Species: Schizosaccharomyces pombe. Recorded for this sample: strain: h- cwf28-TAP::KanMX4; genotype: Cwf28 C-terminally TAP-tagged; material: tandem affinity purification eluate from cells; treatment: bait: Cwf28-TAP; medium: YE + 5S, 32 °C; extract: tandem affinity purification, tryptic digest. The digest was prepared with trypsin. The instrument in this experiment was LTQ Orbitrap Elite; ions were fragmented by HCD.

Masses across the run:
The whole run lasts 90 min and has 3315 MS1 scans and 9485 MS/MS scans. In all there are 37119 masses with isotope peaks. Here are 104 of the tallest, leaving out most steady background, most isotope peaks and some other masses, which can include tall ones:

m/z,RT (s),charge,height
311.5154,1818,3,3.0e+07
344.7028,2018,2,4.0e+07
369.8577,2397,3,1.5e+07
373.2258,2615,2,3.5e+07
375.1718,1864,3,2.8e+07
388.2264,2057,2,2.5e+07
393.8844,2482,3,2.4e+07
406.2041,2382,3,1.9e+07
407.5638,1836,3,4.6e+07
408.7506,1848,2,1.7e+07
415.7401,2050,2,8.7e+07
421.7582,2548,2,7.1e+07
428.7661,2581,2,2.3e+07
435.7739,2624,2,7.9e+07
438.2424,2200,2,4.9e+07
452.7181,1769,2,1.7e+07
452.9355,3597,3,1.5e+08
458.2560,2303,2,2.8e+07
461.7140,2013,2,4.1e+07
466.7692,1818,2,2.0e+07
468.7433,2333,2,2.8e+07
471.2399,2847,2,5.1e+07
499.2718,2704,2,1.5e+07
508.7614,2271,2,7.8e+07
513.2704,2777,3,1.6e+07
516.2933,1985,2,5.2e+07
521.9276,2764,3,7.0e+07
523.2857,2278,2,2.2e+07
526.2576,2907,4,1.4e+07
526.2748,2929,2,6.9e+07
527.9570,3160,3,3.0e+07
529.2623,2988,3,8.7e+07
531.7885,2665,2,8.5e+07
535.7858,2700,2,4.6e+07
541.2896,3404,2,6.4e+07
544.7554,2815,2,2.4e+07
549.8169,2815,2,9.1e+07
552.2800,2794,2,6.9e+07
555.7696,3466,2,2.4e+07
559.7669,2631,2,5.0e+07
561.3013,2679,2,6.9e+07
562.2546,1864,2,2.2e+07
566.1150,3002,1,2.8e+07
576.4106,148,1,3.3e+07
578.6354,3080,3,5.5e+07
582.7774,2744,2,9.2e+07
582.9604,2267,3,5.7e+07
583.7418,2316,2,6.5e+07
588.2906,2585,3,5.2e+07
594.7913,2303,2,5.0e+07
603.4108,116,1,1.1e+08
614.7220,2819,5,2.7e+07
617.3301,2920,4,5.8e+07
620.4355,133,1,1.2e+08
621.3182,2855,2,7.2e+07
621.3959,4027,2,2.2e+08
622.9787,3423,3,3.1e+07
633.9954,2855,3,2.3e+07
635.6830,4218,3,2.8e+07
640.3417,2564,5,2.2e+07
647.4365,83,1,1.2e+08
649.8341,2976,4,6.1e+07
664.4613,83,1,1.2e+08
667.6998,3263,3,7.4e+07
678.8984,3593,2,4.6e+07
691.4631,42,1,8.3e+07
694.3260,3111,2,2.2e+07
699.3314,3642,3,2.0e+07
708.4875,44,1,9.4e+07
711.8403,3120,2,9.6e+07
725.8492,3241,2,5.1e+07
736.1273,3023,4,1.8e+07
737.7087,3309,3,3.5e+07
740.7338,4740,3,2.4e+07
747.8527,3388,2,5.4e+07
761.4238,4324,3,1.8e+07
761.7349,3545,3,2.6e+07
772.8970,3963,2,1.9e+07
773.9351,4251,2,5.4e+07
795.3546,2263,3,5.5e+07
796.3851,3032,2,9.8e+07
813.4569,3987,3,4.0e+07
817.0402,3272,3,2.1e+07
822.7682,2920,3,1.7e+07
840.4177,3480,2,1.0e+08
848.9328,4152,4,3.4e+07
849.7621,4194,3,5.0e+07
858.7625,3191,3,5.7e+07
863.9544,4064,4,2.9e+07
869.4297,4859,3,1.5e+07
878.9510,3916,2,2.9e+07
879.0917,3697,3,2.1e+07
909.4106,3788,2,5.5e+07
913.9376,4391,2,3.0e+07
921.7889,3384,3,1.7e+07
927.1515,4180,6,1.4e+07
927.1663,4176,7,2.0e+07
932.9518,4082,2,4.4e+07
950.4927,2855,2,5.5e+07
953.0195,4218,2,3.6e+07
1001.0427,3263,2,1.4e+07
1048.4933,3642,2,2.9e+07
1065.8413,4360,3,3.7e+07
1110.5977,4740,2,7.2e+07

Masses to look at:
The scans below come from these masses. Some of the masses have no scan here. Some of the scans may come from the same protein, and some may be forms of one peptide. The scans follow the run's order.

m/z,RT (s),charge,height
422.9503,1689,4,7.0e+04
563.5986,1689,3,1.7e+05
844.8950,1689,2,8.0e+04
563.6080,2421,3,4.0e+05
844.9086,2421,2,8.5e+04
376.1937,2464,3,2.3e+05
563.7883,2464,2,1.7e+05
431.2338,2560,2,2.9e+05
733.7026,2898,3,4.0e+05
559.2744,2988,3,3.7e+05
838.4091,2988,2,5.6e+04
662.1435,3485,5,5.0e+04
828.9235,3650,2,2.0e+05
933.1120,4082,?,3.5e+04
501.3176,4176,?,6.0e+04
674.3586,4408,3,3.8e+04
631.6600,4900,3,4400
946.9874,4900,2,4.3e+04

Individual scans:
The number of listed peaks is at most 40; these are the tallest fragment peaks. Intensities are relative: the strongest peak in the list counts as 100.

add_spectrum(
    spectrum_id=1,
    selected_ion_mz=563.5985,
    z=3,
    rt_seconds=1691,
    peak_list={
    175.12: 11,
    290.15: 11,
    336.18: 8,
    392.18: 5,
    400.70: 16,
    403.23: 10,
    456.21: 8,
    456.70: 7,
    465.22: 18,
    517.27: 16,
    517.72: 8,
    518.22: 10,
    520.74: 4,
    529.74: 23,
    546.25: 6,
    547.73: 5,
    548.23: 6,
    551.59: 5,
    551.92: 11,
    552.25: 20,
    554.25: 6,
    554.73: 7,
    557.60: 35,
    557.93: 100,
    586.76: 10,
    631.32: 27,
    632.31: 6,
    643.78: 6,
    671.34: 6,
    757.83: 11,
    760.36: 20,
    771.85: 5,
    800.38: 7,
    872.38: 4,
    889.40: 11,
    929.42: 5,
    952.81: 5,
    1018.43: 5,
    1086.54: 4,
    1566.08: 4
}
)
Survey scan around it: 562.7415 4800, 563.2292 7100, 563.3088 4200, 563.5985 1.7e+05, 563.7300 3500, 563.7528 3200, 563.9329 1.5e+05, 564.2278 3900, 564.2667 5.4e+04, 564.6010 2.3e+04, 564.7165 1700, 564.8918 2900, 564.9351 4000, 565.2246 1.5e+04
Possible identities:
1) KRQEEEEENNLDR, probability 0.99
Source protein: Peptidyl-prolyl cis-trans isomerase cyp8 (cyp8, Q09928)
Peak labels: 175.12 y1, 290.15 y2, 403.23 y3, 517.27 y4, 631.32 y5, 760.36 y6, 889.40 y7, 1018.43 y8, 671.34 b5, 336.18 b5++, 800.38 b6, 400.70 b6++, 929.42 b7, 465.22 b7++, 529.74 b8++, 586.76 b9++, 643.78 b10++, 757.83 b12++, 872.38 y7-NH3, 771.85 y12-H2O++, 392.18 b6-NH3++, 456.21 b7-H2O++, 456.70 b7-NH3++, 520.74 b8-H2O++, 557.60 precursor-H2O+++, 557.93 precursor-NH3+++

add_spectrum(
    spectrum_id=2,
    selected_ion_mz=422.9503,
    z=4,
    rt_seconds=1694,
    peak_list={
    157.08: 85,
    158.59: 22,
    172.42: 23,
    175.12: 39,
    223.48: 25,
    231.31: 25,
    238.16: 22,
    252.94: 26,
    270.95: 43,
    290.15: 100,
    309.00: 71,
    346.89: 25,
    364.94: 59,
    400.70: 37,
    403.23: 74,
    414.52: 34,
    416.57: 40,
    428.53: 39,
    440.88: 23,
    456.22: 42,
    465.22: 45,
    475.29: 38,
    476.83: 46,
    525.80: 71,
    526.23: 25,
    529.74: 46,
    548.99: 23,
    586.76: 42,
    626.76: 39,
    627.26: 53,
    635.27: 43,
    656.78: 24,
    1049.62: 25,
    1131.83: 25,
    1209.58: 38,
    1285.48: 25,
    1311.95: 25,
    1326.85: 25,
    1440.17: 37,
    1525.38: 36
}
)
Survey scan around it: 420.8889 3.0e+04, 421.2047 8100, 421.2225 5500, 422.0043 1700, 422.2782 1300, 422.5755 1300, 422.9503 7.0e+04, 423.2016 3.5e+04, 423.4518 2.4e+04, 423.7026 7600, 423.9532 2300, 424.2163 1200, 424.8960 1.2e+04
Same neutral mass as scan 1, in a different charge state and at about the same time. Recurring here: that scan's b6++, b7++, b8++, b9++, y1, y2 and y3.
Possible identities:
1) KRQEEEEENNLDR, probability 0.99
Source protein: Peptidyl-prolyl cis-trans isomerase cyp8 (cyp8, Q09928)
Peak labels: 175.12 y1, 290.15 y2, 403.23 y3, 400.70 b6++, 465.22 b7++, 529.74 b8++, 586.76 b9++, 456.22 b7-H2O++, 635.27 b10-NH3++

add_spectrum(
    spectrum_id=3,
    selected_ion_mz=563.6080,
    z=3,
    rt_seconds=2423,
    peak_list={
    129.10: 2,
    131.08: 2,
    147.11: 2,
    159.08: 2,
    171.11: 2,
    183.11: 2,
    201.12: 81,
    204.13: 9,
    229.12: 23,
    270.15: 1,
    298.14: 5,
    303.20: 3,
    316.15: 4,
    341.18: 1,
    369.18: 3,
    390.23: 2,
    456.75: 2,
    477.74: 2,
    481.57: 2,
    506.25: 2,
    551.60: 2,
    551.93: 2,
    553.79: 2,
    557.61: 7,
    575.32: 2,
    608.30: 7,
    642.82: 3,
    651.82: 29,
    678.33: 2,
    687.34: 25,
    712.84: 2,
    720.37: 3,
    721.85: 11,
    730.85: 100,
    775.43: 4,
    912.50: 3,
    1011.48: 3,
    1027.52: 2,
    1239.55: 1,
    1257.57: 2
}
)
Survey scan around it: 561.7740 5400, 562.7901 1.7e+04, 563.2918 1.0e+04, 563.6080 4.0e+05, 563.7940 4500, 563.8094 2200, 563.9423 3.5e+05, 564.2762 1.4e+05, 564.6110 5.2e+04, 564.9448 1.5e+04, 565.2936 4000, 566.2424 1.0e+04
Possible identities:
1) DLSASSTDHSLNASVGK, probability 0.99
Source protein: Peptidyl-prolyl cis-trans isomerase cyp8 (cyp8, Q09928)
Peak labels: 147.11 y1, 204.13 y2, 303.20 y3, 390.23 y4, 575.32 y6, 775.43 y8, 456.75 y9++, 1027.52 y10, 608.30 y12++, 651.82 y13++, 687.34 y14++, 730.85 y15++, 229.12 b2, 316.15 b3, 129.10 y1-H2O, 642.82 y13-H2O++, 678.33 y14-H2O++, 721.85 y15-H2O++, 298.14 b3-H2O, 369.18 b4-H2O, 201.12 a2, 557.61 precursor-H2O+++, 131.08 int(SA-CO), 159.08 int(SA)

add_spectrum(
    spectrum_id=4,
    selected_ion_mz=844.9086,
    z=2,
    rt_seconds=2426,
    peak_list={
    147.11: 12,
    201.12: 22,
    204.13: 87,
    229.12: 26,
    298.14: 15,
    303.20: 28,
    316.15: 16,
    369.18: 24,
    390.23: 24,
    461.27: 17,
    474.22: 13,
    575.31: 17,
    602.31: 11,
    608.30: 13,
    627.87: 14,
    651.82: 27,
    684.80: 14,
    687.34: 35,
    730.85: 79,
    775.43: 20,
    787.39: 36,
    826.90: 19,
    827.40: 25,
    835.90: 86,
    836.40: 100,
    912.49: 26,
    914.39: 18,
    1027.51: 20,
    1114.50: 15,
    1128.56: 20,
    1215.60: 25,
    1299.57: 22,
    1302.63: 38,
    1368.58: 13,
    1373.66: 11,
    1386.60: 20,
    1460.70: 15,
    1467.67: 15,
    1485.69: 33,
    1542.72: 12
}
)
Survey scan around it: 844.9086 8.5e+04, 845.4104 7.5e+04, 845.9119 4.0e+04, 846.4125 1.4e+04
Same neutral mass as scan 3, in a different charge state and at about the same time. Recurring here: that scan's y4, y6, y8, y10, y12++, y13++, y14++ and y15++.
Possible identities:
1) DLSASSTDHSLNASVGK, probability 0.99
Source protein: Peptidyl-prolyl cis-trans isomerase cyp8 (cyp8, Q09928)
Peak labels: 147.11 y1, 204.13 y2, 303.20 y3, 390.23 y4, 461.27 y5, 575.31 y6, 775.43 y8, 912.49 y9, 1027.51 y10, 1128.56 y11, 1215.60 y12, 608.30 y12++, 1302.63 y13, 651.82 y13++, 1373.66 y14, 687.34 y14++, 1460.70 y15, 730.85 y15++, 787.39 y16++, 229.12 b2, 316.15 b3, 474.22 b5, 914.39 b9, 1114.50 b11, 1299.57 b13, 1386.60 b14, 1485.69 b15, 1542.72 b16, 298.14 b3-H2O, 369.18 b4-H2O, 1368.58 b14-H2O, 684.80 b14-H2O++, 1467.67 b15-H2O, 201.12 a2, 835.90 precursor-H2O++, 836.40 precursor-NH3++

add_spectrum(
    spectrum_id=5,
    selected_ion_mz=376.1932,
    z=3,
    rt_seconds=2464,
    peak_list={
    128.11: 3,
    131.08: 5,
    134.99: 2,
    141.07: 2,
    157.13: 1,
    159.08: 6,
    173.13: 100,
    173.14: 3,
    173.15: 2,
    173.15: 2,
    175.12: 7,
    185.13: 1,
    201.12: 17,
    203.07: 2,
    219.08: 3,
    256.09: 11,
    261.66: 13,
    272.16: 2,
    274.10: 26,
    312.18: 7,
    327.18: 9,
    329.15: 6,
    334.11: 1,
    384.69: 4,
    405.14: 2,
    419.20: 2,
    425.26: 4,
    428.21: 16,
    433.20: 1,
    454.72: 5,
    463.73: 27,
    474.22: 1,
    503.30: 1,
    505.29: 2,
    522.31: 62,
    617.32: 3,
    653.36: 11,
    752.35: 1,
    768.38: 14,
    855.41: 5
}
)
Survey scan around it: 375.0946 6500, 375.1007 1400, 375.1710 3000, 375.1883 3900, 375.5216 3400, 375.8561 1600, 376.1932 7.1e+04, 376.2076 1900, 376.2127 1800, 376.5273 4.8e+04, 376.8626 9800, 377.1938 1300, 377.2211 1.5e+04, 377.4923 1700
Possible identities:
1) SIASDMPIHR, probability 0.99
Source protein: Peptidyl-prolyl cis-trans isomerase cyp8 (cyp8, Q09928)
Peak labels: 175.12 y1, 312.18 y2, 425.26 y3, 522.31 y4, 261.66 y4++, 653.36 y5, 327.18 y5++, 768.38 y6, 384.69 y6++, 855.41 y7, 428.21 y7++, 463.73 y8++, 201.12 b2, 272.16 b3, 474.22 b5, 505.29 y4-NH3, 419.20 y7-H2O++, 454.72 y8-H2O++, 173.13 a2, 131.08 int(AS-CO), 141.07 int(AS-H2O), 157.13 int(IA-CO), 159.08 int(AS), 185.13 int(IA), 203.07 int(SD), 256.09 int(ASD-H2O), 274.10 int(ASD), 334.11 int(SDM), 405.14 int(ASDM)

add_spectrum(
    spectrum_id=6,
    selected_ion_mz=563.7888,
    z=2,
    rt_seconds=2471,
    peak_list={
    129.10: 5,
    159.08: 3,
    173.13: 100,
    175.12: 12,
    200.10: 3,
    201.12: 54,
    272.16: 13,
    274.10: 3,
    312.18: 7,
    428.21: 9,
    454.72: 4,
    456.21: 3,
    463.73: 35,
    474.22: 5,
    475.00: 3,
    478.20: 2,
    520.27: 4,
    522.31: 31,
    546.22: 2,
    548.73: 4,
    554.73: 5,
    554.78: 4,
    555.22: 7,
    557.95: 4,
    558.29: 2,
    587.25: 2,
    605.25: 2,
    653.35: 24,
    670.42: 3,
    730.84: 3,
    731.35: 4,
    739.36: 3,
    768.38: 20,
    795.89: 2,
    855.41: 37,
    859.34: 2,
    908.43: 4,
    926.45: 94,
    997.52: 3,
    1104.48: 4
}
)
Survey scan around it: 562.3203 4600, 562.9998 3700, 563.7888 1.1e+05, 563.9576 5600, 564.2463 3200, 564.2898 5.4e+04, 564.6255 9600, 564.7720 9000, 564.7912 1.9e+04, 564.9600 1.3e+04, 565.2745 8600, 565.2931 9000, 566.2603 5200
Same neutral mass as scan 5, at another charge and at about the same time. Recurring here: that scan's y1, y2, y4, y5, y6, y7, y7++ and y8++.
Possible identities:
1) SIASDMPIHR, probability 0.99
Source protein: Peptidyl-prolyl cis-trans isomerase cyp8 (cyp8, Q09928)
Peak labels: 175.12 y1, 312.18 y2, 522.31 y4, 653.35 y5, 768.38 y6, 855.41 y7, 428.21 y7++, 926.45 y8, 463.73 y8++, 520.27 y9++, 201.12 b2, 272.16 b3, 474.22 b5, 605.25 b6, 908.43 y8-H2O, 454.72 y8-H2O++, 456.21 b5-H2O, 587.25 b6-H2O, 173.13 a2, 554.78 precursor-H2O++, 159.08 int(AS), 274.10 int(ASD)

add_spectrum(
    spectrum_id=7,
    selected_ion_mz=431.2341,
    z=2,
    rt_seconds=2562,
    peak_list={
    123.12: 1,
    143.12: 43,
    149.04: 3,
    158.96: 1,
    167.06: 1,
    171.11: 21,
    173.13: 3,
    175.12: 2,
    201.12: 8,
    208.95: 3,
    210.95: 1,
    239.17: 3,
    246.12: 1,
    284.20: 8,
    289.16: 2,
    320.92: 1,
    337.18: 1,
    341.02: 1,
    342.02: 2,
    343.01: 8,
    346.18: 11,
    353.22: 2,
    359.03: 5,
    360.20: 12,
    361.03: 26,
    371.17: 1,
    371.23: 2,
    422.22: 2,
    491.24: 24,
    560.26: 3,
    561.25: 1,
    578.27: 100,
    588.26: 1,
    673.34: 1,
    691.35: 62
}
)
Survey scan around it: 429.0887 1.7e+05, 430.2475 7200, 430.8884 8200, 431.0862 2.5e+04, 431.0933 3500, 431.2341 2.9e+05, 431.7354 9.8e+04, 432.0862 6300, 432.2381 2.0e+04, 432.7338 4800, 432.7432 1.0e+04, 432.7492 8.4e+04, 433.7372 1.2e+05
Possible identities:
1) GIISMANR, probability 0.99
Source protein: Peptidyl-prolyl cis-trans isomerase cyp8 (cyp8, Q09928)
Peak labels: 175.12 y1, 289.16 y2, 360.20 y3, 491.24 y4, 246.12 y4++, 578.27 y5, 691.35 y6, 346.18 y6++, 171.11 b2, 284.20 b3, 371.23 b4, 560.26 y5-H2O, 561.25 y5-NH3, 673.34 y6-H2O, 337.18 y6-H2O++, 353.22 b4-H2O, 143.12 a2, 422.22 precursor-H2O++, 173.13 int(IS-CO), 201.12 int(IS)

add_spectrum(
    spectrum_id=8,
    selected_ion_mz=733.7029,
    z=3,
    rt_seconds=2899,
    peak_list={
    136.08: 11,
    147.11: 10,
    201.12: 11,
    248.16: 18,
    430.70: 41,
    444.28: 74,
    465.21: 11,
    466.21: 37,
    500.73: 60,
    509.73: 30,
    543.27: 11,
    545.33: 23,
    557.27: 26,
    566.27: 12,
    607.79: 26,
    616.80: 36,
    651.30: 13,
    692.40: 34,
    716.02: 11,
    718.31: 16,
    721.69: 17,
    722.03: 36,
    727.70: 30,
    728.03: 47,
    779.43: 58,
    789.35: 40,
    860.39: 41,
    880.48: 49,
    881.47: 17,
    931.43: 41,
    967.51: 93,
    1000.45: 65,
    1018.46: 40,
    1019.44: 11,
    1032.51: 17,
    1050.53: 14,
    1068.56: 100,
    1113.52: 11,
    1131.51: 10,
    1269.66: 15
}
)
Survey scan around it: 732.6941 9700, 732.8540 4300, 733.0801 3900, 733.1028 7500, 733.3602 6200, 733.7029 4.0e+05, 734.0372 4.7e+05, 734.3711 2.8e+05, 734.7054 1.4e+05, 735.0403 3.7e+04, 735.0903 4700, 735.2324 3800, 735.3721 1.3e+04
Possible identities:
1) ASHTTGYAAASLTSTSFTPVTK, probability 0.99
Source protein: Peptidyl-prolyl cis-trans isomerase cyp8 (cyp8, Q09928)
Peak labels: 147.11 y1, 248.16 y2, 444.28 y4, 545.33 y5, 692.40 y6, 779.43 y7, 880.48 y8, 967.51 y9, 1068.56 y10, 718.31 b7, 789.35 b8, 860.39 b9, 430.70 b9++, 931.43 b10, 466.21 b10++, 1018.46 b11, 509.73 b11++, 566.27 b12++, 616.80 b13++, 1000.45 b11-H2O, 500.73 b11-H2O++, 557.27 b12-H2O++, 607.79 b13-H2O++, 651.30 b14-H2O++, 727.70 precursor-H2O+++, 728.03 precursor-NH3+++, 201.12 int(SL), 136.08 imm Y

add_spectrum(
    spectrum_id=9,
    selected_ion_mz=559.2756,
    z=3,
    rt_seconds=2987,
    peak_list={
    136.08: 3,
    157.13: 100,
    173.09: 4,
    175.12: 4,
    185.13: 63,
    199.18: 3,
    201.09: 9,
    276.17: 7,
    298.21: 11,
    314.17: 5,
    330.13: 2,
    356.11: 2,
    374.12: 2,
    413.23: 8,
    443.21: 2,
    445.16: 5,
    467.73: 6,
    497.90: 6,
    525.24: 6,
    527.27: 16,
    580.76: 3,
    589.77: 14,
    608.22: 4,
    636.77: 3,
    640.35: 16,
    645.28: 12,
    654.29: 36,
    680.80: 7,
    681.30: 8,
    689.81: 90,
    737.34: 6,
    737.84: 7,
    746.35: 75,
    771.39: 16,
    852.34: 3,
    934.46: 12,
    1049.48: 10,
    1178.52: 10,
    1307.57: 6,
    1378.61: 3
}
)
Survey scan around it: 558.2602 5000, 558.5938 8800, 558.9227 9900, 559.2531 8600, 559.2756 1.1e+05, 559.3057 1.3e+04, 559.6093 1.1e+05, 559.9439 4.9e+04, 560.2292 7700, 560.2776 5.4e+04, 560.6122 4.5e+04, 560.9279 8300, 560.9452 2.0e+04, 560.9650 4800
Possible identities:
1) AIIAEEDYMLNHTR, probability 0.99
Source protein: Peptidyl-prolyl cis-trans isomerase cyp8 (cyp8, Q09928)
Peak labels: 175.12 y1, 276.17 y2, 413.23 y3, 527.27 y4, 640.35 y5, 771.39 y6, 934.46 y7, 467.73 y7++, 1049.48 y8, 525.24 y8++, 1178.52 y9, 589.77 y9++, 1307.57 y10, 654.29 y10++, 1378.61 y11, 689.81 y11++, 746.35 y12++, 497.90 y12+++, 185.13 b2, 298.21 b3, 580.76 y9-H2O++, 645.28 y10-H2O++, 680.80 y11-H2O++, 681.30 y11-NH3++, 737.34 y12-H2O++, 737.84 y12-NH3++, 157.13 a2, 173.09 int(AE-CO), 201.09 int(AE), 314.17 int(IAE), 330.13 int(AEE), 356.11 int(EED-H2O), 374.12 int(EED), 443.21 int(IAEE), 445.16 int(AEED), 136.08 imm Y

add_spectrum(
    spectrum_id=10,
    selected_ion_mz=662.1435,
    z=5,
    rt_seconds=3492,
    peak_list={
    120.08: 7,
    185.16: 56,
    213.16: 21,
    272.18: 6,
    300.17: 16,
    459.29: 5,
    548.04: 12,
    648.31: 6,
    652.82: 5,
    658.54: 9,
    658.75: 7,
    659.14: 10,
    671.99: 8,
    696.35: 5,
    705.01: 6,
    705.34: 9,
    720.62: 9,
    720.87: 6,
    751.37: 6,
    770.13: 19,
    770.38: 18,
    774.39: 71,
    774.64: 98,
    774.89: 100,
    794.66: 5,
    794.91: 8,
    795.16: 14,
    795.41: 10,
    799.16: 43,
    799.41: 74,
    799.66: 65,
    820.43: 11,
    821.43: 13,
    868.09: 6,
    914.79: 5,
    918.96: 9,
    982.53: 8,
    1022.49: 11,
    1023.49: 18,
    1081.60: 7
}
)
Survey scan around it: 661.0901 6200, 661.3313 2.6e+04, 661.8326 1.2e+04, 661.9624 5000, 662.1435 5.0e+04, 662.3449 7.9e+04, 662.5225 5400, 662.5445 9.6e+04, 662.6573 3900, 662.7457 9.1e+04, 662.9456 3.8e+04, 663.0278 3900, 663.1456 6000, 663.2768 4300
Possible identities:
1) IVTNHGEINIELHTDYAPHAVYNFVQLAK, probability 0.90
Source protein: Peptidyl-prolyl cis-trans isomerase cyp8 (cyp8, Q09928)
Peak labels: 459.29 y4, 982.53 y8, 1081.60 y9, 918.96 y16++, 696.35 y18+++, 914.79 y24+++, 213.16 b2, 751.37 b7, 868.09 b23+++, 185.16 a2, 658.54 precursor-H2O^5, 120.08 imm F

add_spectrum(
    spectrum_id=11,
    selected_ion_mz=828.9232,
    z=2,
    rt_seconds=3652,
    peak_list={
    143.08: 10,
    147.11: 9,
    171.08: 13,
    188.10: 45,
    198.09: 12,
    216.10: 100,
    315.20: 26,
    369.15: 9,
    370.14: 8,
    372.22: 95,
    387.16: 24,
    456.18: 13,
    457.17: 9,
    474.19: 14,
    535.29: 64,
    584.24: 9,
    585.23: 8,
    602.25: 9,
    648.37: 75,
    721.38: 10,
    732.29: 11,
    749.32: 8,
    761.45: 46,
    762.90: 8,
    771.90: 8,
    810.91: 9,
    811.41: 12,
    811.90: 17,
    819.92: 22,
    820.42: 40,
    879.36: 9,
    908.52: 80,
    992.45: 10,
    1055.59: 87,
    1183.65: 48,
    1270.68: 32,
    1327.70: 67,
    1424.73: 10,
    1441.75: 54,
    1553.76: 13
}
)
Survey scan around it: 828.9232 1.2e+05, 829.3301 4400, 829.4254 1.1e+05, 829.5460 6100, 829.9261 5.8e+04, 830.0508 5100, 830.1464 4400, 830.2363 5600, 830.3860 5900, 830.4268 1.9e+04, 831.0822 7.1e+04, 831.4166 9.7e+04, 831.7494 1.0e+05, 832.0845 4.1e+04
Possible identities:
1) NTNGSQFFILYGPAK, probability 0.99
Source protein: Peptidyl-prolyl cis-trans isomerase cyp8 (cyp8, Q09928)
Peak labels: 147.11 y1, 315.20 y3, 372.22 y4, 535.29 y5, 648.37 y6, 761.45 y7, 908.52 y8, 1055.59 y9, 1183.65 y10, 1270.68 y11, 1327.70 y12, 1441.75 y13, 721.38 y13++, 771.90 y14++, 216.10 b2, 387.16 b4, 474.19 b5, 602.25 b6, 749.32 b7, 1424.73 y13-NH3, 762.90 y14-H2O++, 198.09 b2-H2O, 369.15 b4-H2O, 370.14 b4-NH3, 456.18 b5-H2O, 457.17 b5-NH3, 584.24 b6-H2O, 585.23 b6-NH3, 732.29 b7-NH3, 879.36 b8-NH3, 992.45 b9-NH3, 188.10 a2, 819.92 precursor-H2O++, 820.42 precursor-NH3++

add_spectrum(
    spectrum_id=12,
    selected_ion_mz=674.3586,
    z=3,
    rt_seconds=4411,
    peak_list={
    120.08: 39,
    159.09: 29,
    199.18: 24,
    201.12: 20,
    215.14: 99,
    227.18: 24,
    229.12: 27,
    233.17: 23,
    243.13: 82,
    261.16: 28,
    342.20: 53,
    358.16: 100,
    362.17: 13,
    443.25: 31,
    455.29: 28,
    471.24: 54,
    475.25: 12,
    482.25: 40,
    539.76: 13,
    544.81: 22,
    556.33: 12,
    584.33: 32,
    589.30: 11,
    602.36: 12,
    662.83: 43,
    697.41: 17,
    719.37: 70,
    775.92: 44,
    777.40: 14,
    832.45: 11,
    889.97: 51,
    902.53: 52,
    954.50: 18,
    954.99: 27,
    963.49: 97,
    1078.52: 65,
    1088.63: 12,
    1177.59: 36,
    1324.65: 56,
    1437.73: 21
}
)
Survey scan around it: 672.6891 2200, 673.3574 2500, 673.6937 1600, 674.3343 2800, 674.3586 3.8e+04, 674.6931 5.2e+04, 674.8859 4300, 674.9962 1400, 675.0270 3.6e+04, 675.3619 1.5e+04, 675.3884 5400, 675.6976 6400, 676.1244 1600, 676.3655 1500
Possible identities:
1) LEDIIIFVDPFEEWKK, probability 0.99
Source protein: Peptidyl-prolyl cis-trans isomerase cyp8 (cyp8, Q09928)
Peak labels: 719.37 y5, 963.49 y7, 482.25 y7++, 1078.52 y8, 539.76 y8++, 1177.59 y9, 589.30 y9++, 1324.65 y10, 662.83 y10++, 1437.73 y11, 775.92 y12++, 832.45 y13++, 889.97 y14++, 954.50 y15++, 243.13 b2, 358.16 b3, 471.24 b4, 584.33 b5, 697.41 b6, 215.14 a2, 443.25 a4, 556.33 a5, 199.18 int(II-CO), 201.12 int(DI-CO), 227.18 int(II), 229.12 int(DI), 233.17 int(IF-CO), 261.16 int(IF), 342.20 int(DII), 362.17 int(FVD), 455.29 int(DIII), 475.25 int(IFVD), 120.08 imm F, 159.09 imm W

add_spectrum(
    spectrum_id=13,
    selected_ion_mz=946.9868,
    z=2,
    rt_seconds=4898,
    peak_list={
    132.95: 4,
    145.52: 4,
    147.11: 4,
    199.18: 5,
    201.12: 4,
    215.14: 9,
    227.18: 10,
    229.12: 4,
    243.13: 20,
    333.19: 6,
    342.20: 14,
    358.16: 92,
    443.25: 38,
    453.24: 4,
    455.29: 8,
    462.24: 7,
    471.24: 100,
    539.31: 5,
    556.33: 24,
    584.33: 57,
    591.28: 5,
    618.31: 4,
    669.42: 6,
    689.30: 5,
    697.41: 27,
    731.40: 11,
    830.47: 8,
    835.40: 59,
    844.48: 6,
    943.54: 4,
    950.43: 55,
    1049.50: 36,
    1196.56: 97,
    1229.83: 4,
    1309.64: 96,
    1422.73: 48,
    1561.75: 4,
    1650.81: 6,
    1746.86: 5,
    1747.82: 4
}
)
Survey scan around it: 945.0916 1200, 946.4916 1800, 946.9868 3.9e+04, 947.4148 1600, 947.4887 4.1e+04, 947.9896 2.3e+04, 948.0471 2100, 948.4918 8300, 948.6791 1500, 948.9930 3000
Compared with scan 12, the neutral mass is about 128.09 Da lighter. Shared peaks include scan 12's b2, b3, b4, b5 and b6. Moved by the same mass: that scan's y5 to 591.28 (y4 here), y7 to 835.40 (y6 here), y8 to 950.43 (y7 here), y9 to 1049.50 (y8 here), y10 to 1196.56 (y9 here).
Possible identities:
1) LEDIIIFVDPFEEWK, probability 0.99
Source protein: Peptidyl-prolyl cis-trans isomerase cyp8 (cyp8, Q09928)
Peak labels: 147.11 y1, 333.19 y2, 462.24 y3, 591.28 y4, 835.40 y6, 950.43 y7, 1049.50 y8, 1196.56 y9, 1309.64 y10, 1422.73 y11, 243.13 b2, 358.16 b3, 471.24 b4, 584.33 b5, 697.41 b6, 844.48 b7, 943.54 b8, 1746.86 b14, 453.24 b4-H2O, 215.14 a2, 443.25 a4, 556.33 a5, 199.18 int(II-CO), 201.12 int(DI-CO), 227.18 int(II), 229.12 int(DI), 342.20 int(DII)

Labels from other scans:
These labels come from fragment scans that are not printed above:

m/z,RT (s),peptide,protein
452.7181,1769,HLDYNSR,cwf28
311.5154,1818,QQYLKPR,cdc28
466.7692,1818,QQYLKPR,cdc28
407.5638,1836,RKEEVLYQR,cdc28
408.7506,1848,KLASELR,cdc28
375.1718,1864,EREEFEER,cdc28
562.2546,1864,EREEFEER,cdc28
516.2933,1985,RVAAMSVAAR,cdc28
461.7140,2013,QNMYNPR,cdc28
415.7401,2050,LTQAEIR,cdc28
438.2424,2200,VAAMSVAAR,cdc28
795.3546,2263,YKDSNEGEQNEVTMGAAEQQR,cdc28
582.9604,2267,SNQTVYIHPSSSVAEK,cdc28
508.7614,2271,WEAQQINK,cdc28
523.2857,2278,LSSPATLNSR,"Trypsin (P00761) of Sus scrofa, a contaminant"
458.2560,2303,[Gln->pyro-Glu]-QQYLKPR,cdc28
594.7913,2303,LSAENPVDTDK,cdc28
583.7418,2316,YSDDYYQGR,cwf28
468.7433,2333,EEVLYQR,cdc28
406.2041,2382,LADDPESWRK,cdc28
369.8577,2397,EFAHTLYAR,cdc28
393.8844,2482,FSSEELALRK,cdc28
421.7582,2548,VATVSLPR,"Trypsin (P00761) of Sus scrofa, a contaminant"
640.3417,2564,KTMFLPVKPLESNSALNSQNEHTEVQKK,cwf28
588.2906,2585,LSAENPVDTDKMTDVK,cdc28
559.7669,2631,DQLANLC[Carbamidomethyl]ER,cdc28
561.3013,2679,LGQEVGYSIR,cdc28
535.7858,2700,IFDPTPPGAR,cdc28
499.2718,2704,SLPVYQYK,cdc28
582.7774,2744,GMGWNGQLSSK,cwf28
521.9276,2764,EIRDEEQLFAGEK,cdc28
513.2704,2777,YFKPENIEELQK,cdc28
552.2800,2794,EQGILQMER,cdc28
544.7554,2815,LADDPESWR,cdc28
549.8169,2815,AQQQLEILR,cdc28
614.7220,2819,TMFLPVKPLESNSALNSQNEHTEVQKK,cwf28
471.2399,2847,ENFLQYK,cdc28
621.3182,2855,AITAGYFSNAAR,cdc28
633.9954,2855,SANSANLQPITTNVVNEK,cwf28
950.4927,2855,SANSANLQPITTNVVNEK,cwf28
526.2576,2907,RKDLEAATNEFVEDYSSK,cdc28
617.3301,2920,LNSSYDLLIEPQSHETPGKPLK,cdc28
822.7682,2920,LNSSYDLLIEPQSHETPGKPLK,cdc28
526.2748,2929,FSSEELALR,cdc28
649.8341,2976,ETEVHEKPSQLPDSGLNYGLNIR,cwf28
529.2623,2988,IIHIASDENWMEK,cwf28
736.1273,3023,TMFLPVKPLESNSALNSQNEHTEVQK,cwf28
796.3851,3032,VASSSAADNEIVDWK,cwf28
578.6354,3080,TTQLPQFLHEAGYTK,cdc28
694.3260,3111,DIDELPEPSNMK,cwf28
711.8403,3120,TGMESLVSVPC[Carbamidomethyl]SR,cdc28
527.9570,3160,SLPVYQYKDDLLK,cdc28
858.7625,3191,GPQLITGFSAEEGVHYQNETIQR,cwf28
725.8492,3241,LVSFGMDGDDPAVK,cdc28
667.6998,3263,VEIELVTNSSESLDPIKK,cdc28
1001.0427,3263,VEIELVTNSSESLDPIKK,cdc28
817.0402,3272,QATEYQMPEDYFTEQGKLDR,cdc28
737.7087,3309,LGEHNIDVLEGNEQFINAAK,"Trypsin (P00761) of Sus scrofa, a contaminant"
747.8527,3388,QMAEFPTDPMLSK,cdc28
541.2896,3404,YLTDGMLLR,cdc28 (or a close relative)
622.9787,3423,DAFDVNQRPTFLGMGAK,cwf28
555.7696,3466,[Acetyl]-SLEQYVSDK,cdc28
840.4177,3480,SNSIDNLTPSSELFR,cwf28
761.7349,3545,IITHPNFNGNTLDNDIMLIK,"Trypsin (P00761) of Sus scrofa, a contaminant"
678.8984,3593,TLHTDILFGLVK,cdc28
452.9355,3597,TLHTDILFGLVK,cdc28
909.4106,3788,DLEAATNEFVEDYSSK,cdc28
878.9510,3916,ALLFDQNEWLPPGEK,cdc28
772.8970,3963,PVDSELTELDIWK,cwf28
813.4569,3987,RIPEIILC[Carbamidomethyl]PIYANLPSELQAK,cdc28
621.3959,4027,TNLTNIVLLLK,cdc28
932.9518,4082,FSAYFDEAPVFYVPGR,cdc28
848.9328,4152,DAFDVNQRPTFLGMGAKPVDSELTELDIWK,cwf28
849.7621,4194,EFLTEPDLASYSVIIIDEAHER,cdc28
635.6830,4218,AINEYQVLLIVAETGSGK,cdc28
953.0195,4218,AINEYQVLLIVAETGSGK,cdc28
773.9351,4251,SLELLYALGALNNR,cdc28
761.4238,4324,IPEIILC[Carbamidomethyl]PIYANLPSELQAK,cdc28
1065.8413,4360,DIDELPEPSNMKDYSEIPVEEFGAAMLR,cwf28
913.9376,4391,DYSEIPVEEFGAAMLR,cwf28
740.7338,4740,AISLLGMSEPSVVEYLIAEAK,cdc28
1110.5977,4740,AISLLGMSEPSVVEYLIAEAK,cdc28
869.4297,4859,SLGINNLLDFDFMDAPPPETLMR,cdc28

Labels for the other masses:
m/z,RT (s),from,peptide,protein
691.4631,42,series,"probably an ethoxylated polymer, in a series 44.026 Da apart in neutral mass",-
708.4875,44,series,"probably an ethoxylated polymer, in a series 44.026 Da apart in neutral mass",-
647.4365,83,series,"probably an ethoxylated polymer, in a series 44.026 Da apart in neutral mass",-
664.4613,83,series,"probably an ethoxylated polymer, in a series 44.026 Da apart in neutral mass",-
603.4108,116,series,"probably an ethoxylated polymer, in a series 44.026 Da apart in neutral mass",-
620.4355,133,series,"probably an ethoxylated polymer, in a series 44.026 Da apart in neutral mass",-
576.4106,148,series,"probably an ethoxylated polymer, in a series 44.026 Da apart in neutral mass",-
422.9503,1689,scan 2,KRQEEEEENNLDR,cyp8
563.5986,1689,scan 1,KRQEEEEENNLDR,cyp8
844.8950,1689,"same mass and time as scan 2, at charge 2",KRQEEEEENNLDR,cyp8
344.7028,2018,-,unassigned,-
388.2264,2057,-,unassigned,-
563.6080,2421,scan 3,DLSASSTDHSLNASVGK,cyp8
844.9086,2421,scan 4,DLSASSTDHSLNASVGK,cyp8
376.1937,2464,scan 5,SIASDMPIHR,cyp8
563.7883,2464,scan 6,SIASDMPIHR,cyp8
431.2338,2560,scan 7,GIISMANR,cyp8
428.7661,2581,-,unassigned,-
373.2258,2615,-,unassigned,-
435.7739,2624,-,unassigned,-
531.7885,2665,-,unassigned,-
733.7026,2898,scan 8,ASHTTGYAAASLTSTSFTPVTK,cyp8
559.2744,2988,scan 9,AIIAEEDYMLNHTR,cyp8
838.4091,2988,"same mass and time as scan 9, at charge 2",AIIAEEDYMLNHTR,cyp8
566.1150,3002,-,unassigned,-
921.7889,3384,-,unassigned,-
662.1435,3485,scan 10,IVTNHGEINIELHTDYAPHAVYNFVQLAK,cyp8
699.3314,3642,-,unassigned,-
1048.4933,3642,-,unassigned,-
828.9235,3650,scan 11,NTNGSQFFILYGPAK,cyp8
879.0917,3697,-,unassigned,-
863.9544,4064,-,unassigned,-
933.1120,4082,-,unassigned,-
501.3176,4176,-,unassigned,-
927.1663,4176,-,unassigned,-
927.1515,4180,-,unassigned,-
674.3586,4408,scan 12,LEDIIIFVDPFEEWKK,cyp8
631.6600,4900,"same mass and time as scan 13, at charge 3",LEDIIIFVDPFEEWK,cyp8
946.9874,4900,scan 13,LEDIIIFVDPFEEWK,cyp8

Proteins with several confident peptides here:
- Scans 1, 2, 3, 4, 5, 6, 7, 8, 9, 10, 11, 12 and 13: 10 peptides of Peptidyl-prolyl cis-trans isomerase cyp8 (cyp8, Q09928). These scans cover residues 223-254, 258-271, 280-308, 360-367, 370-384, 423-438, 447-459 and 466-482 of its 516 residues.